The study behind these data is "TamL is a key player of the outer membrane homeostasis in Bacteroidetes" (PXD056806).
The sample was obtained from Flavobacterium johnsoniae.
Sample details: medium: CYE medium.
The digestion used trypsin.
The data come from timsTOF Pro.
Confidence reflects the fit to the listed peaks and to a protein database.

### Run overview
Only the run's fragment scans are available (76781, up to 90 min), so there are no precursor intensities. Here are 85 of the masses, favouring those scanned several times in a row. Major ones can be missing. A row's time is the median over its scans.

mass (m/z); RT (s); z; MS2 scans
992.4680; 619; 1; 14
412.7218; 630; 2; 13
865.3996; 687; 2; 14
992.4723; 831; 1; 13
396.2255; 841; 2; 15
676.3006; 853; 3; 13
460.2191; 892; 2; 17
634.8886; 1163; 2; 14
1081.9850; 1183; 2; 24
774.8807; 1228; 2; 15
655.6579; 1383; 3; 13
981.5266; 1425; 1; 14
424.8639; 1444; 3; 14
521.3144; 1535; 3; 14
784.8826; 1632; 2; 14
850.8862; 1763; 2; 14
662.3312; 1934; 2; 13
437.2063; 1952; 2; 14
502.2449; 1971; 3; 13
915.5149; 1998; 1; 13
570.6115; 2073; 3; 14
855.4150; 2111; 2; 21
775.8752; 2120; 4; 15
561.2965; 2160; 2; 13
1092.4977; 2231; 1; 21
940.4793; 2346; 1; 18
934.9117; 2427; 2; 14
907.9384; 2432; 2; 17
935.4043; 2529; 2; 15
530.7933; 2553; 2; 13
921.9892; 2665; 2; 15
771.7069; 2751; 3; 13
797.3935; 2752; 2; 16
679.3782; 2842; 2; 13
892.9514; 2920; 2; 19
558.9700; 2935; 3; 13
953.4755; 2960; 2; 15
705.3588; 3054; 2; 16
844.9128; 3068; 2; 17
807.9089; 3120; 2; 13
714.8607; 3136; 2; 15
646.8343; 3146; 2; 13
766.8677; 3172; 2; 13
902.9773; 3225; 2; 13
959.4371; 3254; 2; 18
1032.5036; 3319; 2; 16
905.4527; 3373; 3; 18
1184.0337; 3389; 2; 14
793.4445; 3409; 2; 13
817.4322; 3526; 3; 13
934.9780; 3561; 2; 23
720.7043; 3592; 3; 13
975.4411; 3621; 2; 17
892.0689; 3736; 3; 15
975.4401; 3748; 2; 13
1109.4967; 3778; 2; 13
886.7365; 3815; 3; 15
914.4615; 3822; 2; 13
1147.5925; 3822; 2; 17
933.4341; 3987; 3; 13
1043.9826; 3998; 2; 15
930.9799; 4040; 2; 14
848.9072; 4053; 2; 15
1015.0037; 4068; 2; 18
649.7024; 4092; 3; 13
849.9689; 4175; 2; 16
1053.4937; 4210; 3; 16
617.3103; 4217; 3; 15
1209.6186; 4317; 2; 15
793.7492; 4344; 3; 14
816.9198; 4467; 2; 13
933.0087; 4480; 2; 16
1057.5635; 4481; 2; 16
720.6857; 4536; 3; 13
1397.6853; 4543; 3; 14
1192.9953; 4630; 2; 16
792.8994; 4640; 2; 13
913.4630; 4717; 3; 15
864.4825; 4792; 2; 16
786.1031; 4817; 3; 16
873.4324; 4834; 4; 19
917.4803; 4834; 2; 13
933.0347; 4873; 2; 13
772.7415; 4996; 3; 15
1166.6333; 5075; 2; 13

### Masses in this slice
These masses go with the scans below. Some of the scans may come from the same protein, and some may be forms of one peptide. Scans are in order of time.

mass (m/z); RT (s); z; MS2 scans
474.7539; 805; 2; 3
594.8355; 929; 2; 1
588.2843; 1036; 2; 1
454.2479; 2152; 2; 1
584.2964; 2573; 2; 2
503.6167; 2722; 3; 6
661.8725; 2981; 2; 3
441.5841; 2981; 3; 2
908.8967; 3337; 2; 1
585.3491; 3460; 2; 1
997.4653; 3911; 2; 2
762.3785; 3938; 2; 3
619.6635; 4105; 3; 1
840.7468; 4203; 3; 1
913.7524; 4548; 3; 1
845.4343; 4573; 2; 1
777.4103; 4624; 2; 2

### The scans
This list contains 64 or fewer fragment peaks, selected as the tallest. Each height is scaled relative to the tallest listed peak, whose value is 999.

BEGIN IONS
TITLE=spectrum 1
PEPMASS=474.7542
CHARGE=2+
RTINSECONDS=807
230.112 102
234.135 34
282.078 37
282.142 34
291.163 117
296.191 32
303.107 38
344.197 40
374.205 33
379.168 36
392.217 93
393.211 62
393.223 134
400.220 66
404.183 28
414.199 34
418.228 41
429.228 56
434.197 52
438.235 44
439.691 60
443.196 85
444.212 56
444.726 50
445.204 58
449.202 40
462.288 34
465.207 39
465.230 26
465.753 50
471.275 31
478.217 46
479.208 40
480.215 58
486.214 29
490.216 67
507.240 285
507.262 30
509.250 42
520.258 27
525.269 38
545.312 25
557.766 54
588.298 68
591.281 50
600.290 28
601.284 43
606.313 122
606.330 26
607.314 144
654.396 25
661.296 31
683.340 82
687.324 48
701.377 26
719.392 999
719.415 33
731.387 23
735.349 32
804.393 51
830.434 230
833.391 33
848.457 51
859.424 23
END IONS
Proposed sequence: TQLVDTGSK (near certain, 99%)
Fragment ions:
230.112,b2
291.163,y3
374.205,y4-H2O
392.217,y4
465.753,parent-H2O++
490.216,y5-NH3
507.240,y5
588.298,y6-H2O
606.313,y6
701.377,y7-H2O
719.392,y7
830.434,y8-NH3

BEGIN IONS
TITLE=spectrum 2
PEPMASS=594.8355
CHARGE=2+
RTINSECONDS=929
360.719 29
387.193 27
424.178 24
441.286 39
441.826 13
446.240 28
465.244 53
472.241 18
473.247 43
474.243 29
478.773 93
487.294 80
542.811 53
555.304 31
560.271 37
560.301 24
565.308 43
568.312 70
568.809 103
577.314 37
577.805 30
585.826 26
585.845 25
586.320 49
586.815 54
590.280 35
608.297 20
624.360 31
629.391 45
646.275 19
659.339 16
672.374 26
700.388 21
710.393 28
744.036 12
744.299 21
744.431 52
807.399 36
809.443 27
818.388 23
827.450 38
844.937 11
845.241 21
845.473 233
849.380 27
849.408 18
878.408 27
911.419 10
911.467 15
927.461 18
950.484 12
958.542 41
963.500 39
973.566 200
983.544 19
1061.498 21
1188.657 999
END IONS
Proposed sequence: SQKTDVAQALK (near certain, 99%)
Fragment ions:
441.286,y4-H2O
465.244,b9++
478.773,y9-NH3++
487.294,y9++
542.811,y10-NH3++
560.271,b5
585.826,parent-H2O++
586.320,parent-NH3++
629.391,y6
659.339,b6
744.431,y7
827.450,y8-H2O
845.473,y8
911.467,b9-H2O
973.566,y9
1188.657,parent

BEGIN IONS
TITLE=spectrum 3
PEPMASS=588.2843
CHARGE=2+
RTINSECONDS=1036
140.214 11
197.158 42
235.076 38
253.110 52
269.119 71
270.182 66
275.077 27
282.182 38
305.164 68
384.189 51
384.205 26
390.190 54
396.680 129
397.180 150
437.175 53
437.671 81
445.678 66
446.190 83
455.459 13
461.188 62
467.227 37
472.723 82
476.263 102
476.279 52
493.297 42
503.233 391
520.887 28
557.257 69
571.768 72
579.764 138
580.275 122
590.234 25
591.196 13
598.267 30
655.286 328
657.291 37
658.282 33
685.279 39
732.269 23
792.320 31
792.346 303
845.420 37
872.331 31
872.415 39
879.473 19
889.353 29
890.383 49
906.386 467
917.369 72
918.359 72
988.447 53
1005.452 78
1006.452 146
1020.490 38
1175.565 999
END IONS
Proposed sequence: GIVNHGMYER (near certain, 99%)
Fragment ions:
270.182,b3
396.680,y6++
467.227,y3
503.233,y8++
579.764,parent-NH3++
598.267,y4
655.286,y5
792.346,y6
872.415,b8
889.353,y7-NH3
906.386,y7
988.447,y8-NH3
1005.452,y8
1175.565,parent

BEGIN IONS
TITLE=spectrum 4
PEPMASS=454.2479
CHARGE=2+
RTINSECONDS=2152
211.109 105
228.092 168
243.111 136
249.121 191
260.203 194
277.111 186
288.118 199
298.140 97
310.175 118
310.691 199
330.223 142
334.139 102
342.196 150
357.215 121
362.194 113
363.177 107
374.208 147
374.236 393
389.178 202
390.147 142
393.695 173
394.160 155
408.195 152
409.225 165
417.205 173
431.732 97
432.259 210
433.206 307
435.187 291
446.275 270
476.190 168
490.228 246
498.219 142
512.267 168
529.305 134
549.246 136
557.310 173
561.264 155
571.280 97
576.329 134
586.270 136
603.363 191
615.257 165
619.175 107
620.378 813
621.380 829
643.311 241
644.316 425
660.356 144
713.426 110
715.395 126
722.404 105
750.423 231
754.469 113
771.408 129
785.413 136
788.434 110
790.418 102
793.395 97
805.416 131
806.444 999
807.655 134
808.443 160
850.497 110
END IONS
Proposed sequence: TGEFVNIK (very likely, 85%)
Fragment ions:
288.118,b3
310.691,y5++
334.139,GEF internal
357.215,y3-NH3
374.236,y3
433.206,GEFV internal
435.187,b4
490.228,EFVN internal
620.378,y5
788.434,y7-H2O
806.444,y7

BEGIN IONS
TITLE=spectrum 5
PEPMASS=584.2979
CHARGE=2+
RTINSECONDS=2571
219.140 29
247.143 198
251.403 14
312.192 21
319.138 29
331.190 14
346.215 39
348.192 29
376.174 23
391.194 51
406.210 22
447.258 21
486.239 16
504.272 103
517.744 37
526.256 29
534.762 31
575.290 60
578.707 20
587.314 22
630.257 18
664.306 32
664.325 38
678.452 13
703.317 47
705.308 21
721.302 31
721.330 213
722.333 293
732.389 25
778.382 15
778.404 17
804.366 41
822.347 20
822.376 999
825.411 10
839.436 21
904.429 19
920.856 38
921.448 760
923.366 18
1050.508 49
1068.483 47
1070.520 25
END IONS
Proposed sequence: VFVTGC(cam)LSER (near certain, 99%)
Fragment ions:
247.143,b2
346.215,b3
348.192,FVT internal
391.194,y3
447.258,b4
534.762,y9++
575.290,parent-H2O++
664.306,b6
703.317,y6-H2O
721.330,y6
804.366,y7-H2O
822.376,y7
904.429,y8-NH3
921.448,y8
1050.508,y9-H2O

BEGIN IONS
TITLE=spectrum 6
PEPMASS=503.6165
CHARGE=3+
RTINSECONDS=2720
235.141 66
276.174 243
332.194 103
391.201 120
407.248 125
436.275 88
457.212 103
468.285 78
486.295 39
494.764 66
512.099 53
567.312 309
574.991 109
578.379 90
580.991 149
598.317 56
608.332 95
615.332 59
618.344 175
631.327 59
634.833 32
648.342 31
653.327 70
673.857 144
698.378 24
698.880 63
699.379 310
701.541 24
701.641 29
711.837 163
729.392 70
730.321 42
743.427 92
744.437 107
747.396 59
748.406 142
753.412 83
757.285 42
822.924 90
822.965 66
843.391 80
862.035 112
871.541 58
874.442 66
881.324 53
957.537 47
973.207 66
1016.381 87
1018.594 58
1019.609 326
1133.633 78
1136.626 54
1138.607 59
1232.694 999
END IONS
Proposed sequence: LYVDFKKEPLEK (near certain, 99%)
Fragment ions:
391.201,DFK internal
436.275,y7++
468.285,y4-H2O
486.295,y4
567.312,y9++
598.317,y5-NH3
608.332,b10-H2O++
615.332,y5
698.378,y11++
743.427,y6
748.406,b6-H2O
871.541,y7
1018.594,y8
1133.633,y9
1232.694,y10

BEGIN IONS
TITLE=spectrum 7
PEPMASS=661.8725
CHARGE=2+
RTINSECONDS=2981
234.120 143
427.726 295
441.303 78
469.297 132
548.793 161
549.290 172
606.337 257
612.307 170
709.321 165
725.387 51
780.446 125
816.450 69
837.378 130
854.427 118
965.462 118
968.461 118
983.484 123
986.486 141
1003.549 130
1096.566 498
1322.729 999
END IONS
Proposed sequence: IIIEKPFGYDK (very likely, 90%)
Fragment ions:
427.726,y7++
469.297,b4
548.793,y9++
549.290,y9++ isotope
709.321,y6-NH3
854.427,y7
965.462,y8-H2O
983.484,y8
1096.566,y9
1322.729,parent

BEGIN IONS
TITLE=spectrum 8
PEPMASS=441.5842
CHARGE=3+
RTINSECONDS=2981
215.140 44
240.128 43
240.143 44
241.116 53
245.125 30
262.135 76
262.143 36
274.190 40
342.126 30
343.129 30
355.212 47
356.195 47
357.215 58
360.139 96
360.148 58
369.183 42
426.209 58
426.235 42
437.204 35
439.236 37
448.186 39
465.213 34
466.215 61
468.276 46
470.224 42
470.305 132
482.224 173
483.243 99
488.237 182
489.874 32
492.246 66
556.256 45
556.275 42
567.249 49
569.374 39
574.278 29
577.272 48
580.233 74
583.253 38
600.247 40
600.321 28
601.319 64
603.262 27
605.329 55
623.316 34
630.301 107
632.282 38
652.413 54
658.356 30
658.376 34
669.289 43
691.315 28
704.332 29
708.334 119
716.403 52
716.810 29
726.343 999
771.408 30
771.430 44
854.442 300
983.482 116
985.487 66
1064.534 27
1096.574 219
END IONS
The same neutral mass as scan 7, at another charge and at about the same time. The peaks in common include scan 7's y7, y8 and y9.
Proposed sequence: IIIEKPFGYDK (near certain, 99%)
Fragment ions:
262.143,y2
465.213,PFGY internal
482.224,y4
483.243,y8-H2O++
492.246,y8++
605.329,y10++
708.334,y6-H2O
726.343,y6
854.442,y7
983.482,y8
1096.574,y9

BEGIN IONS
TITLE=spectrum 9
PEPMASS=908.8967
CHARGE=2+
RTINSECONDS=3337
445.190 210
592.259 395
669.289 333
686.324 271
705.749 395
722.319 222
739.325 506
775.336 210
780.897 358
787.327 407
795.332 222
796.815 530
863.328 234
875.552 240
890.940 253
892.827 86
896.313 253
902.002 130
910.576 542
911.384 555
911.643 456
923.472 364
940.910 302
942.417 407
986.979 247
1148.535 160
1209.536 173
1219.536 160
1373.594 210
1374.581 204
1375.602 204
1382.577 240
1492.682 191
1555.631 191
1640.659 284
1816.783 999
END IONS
Proposed sequence: NLGC(cam)YGDGGAIFTNDDK (very likely, 90%)
Fragment ions:
445.190,b4
592.259,y5
739.325,y6
795.332,y15++
1209.536,y12
1555.631,b15
1816.783,parent

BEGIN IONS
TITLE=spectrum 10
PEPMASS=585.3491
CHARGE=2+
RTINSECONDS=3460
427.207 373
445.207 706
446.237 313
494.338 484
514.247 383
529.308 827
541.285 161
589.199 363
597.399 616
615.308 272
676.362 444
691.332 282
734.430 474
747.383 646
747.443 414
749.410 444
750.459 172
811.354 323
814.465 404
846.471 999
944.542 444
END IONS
Proposed sequence: LPIVALTGSNGK (toss-up, 60%)
Fragment ions:
445.207,y5-NH3
494.338,b5
676.362,y7
846.471,y9

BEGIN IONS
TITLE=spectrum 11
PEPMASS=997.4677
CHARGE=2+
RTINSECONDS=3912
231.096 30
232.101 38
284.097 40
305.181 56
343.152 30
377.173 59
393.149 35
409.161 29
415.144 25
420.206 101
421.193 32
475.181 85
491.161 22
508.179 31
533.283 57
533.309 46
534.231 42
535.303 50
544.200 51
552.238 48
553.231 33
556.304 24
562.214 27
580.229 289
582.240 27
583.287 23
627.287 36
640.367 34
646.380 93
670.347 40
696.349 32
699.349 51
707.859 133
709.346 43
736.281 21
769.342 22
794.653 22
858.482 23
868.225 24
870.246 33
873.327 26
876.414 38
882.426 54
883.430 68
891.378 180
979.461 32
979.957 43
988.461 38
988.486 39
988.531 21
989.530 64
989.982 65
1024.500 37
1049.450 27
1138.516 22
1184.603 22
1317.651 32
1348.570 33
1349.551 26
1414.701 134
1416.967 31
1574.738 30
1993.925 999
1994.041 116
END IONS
Proposed sequence: TEFDSPDVDNEVLIDASK (near certain, 99%)
Fragment ions:
231.096,b2
305.181,y3
415.144,DSPD internal
420.206,y4
475.181,b4-H2O
533.283,y5
562.214,b5-H2O
580.229,b5
646.380,y6
699.349,y13-NH3++
707.859,y13++
882.426,y16++
891.378,b8
988.461,parent-H2O++
988.531,y9
1184.603,y11-H2O
1317.651,y12
1348.570,b12
1414.701,y13
1574.738,b14
1993.925,parent

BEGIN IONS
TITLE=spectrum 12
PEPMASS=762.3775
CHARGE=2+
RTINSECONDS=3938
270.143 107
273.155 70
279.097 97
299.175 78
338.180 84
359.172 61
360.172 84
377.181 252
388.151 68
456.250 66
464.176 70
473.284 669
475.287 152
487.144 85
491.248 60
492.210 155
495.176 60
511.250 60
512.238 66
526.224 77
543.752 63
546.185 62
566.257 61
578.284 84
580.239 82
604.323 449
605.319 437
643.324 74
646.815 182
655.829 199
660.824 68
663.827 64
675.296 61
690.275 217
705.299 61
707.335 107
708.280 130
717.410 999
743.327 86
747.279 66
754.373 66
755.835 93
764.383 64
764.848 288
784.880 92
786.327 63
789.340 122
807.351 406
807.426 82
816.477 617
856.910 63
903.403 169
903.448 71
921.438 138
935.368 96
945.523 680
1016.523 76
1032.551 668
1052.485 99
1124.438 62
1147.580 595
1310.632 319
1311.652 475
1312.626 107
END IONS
Proposed sequence: NVYDSEVLMGQLR (near certain, 99%)
Fragment ions:
279.097,YD internal
359.172,b3-H2O
377.181,b3
456.250,y4-NH3
473.284,y4
492.210,b4
495.176,YDSE internal
604.323,y5
646.815,y11-H2O++
655.829,y11++
690.275,b6-H2O
708.280,b6
717.410,y6
789.340,b7-H2O
807.351,b7
816.477,y7
903.403,b8-NH3
945.523,y8
1032.551,y9
1147.580,y10
1310.632,y11

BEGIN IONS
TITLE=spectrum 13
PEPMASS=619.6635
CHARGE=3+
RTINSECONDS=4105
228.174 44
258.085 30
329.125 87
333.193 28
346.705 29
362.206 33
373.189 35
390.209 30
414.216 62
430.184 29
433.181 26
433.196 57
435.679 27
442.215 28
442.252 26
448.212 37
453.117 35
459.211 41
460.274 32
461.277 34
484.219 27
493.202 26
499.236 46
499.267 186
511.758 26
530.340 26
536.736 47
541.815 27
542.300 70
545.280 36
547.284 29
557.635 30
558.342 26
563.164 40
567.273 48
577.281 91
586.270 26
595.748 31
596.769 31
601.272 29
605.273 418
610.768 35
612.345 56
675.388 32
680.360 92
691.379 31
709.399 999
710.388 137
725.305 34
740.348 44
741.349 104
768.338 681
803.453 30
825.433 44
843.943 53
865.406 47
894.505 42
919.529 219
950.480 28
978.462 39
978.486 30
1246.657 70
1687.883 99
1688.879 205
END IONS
Proposed sequence: GIPC(cam)AIYYPIPLHSQK (very likely, 90%)
Fragment ions:
362.206,y3
442.215,IPC(cam)A internal
460.274,y8++
499.236,b5
499.267,y4
541.815,y9++
558.342,PIPLH internal
612.345,y5
709.399,y6
768.338,PC(cam)AIYY internal
843.943,y14++
919.529,y8

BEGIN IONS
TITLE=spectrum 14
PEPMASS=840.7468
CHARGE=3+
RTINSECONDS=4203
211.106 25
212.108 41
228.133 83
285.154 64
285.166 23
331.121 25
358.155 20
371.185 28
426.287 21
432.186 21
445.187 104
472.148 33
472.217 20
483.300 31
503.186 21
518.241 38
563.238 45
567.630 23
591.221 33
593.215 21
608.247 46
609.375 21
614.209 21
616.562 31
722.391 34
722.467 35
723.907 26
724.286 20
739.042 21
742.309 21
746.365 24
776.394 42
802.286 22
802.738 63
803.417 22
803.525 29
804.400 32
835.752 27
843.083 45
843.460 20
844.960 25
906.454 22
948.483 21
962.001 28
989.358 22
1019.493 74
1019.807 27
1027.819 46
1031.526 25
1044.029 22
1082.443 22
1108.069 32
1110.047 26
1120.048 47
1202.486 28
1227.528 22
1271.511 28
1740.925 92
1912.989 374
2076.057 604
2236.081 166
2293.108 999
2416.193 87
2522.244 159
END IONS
Proposed sequence: NLGC(cam)YGDGGAIFTNDDKLAHIIR (very likely, 90%)
Fragment ions:
211.106,b2-NH3
228.133,b2
285.154,b3
445.187,b4
483.300,y8++
591.221,b5-NH3
608.247,b5
609.375,y5
722.467,y6
802.738,y22+++
948.483,y18-NH3++
1110.047,y20-NH3++
1740.925,y16
1912.989,y18
2076.057,y19
2236.081,y20
2293.108,y21

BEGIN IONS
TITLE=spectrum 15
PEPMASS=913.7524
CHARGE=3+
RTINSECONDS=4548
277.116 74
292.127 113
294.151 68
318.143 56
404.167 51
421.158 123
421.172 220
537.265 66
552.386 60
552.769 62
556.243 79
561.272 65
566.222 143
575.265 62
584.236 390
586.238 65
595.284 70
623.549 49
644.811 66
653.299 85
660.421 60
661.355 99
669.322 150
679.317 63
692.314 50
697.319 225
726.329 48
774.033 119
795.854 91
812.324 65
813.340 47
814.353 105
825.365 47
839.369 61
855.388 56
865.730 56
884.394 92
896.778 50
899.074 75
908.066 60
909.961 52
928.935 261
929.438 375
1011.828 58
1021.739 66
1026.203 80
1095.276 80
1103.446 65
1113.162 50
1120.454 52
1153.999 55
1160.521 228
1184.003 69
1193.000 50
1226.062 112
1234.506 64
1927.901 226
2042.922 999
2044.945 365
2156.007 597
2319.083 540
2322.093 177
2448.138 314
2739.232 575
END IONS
Proposed sequence: SGFEYLDAPLGC(cam)TGHNSC(cam)PVWMLK (very likely, 90%)
Fragment ions:
277.116,FE internal
292.127,b3
421.172,b4
556.243,a5
566.222,b5-H2O
584.236,b5
669.322,a6
679.317,b6-H2O
697.319,b6
865.730,y22+++
908.066,parent-NH3+++
928.935,y16++
929.438,y16++ isotope
1927.901,y17
2042.922,y18
2156.007,y19
2319.083,y20
2448.138,y21
2739.232,parent

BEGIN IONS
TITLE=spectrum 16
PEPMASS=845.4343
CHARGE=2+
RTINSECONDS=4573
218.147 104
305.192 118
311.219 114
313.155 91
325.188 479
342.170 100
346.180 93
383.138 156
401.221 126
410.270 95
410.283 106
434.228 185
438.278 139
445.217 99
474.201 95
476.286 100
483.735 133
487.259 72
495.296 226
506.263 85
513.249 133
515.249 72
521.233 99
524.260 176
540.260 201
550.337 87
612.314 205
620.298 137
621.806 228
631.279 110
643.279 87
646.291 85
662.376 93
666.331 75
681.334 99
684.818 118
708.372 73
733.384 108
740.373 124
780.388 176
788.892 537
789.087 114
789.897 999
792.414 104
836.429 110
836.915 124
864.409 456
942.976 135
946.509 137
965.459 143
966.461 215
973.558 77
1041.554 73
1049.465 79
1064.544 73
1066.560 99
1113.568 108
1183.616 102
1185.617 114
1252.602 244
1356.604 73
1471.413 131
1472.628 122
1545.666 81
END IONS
Proposed sequence: IPNLGMVTMLDAETGK (near certain, 99%)
Fragment ions:
325.188,b3
346.180,TML internal
410.283,a4
434.228,y4
438.278,b4
487.259,y5-H2O
495.296,b5
513.249,PNLGM internal
524.260,y10-NH3++
620.298,y6
708.372,b7-NH3
733.384,y7
740.373,y14++
780.388,y15-NH3++
788.892,y15++
836.429,parent-H2O++
836.915,parent-NH3++
864.409,y8
965.459,y9
1064.544,y10
1185.617,b11
1252.602,y12

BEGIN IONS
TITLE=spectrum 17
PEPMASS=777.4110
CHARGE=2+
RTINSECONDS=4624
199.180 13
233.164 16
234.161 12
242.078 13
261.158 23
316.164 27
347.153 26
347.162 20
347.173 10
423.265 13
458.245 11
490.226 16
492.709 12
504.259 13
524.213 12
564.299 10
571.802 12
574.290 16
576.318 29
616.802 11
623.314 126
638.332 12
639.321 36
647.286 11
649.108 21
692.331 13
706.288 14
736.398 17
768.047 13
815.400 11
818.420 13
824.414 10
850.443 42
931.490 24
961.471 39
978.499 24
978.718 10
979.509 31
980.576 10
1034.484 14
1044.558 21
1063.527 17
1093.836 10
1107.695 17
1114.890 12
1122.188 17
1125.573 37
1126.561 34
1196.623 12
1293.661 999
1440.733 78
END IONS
Proposed sequence: LFPAFQNLYLDGR (near certain, 99%)
Fragment ions:
233.164,a2
261.158,b2
316.164,FPA internal
347.162,y3
347.173,AFQ internal
576.318,b5
623.314,y5
638.332,y11-H2O++
736.398,y6
818.420,b7
850.443,y7
931.490,b8
961.471,y8-NH3
978.499,y8
1125.573,y9
1196.623,y10
1293.661,y11
1440.733,y12

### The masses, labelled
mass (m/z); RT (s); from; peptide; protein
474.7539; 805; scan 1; TQLVDTGSK; VWFA domain-containing protein (A0A1M5S2Z8)
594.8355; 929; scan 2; SQKTDVAQALK; VWFA domain-containing protein (A0A1M5S2Z8)
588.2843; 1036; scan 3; GIVNHGMYER; dTDP-4-amino-4,6-dideoxygalactose transaminase (A0A1M5FZG8)
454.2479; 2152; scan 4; TGEFVNIK; rimO
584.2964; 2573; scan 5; VFVTGC(cam)LSER; rimO
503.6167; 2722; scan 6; LYVDFKKEPLEK; Hypothetical lipoprotein (A5FM71)
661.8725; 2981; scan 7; IIIEKPFGYDK; zwf
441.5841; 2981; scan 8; IIIEKPFGYDK; zwf
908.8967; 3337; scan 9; NLGC(cam)YGDGGAIFTNDDK; dTDP-4-amino-4,6-dideoxygalactose transaminase (A0A1M5FZG8)
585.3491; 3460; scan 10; LPIVALTGSNGK (uncertain); murF, if the peptide is right
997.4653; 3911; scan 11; TEFDSPDVDNEVLIDASK; rimO
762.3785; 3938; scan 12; NVYDSEVLMGQLR; rimO
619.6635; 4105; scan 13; GIPC(cam)AIYYPIPLHSQK; dTDP-4-amino-4,6-dideoxygalactose transaminase (A0A1M5FZG8)
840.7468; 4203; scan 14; NLGC(cam)YGDGGAIFTNDDKLAHIIR; dTDP-4-amino-4,6-dideoxygalactose transaminase (A0A1M5FZG8)
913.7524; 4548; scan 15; SGFEYLDAPLGC(cam)TGHNSC(cam)PVWMLK; GCN5-related N-acetyltransferase (A5F9R4)
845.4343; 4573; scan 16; IPNLGMVTMLDAETGK; VWFA domain-containing protein (A0A1M5S2Z8)
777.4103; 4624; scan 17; LFPAFQNLYLDGR; zwf

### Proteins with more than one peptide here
- Scans 1, 2 and 16: 3 peptides of VWFA domain-containing protein (SAMN05444388_10998, A0A1M5S2Z8). These scans cover residues 156-166 and 215-239 of its 287 residues.
- Scans 3, 9, 13 and 14: 4 peptides of dTDP-4-amino-4,6-dideoxygalactose transaminase (SAMN05444388_101182, A0A1M5FZG8). These scans cover residues 193-225 and 313-328 of its 377 residues.
- Scans 4, 5, 11 and 12: 4 peptides of Ribosomal protein uS12 methylthiotransferase RimO (rimO, A5FA30). These scans cover residues 21-33, 86-95, 394-411 and 416-423 of its 437 residues.
- Scans 7, 8 and 17: 2 peptides of Glucose-6-phosphate 1-dehydrogenase (zwf, A5FAH4). These scans cover residues 26-38 and 152-162 of its 509 residues.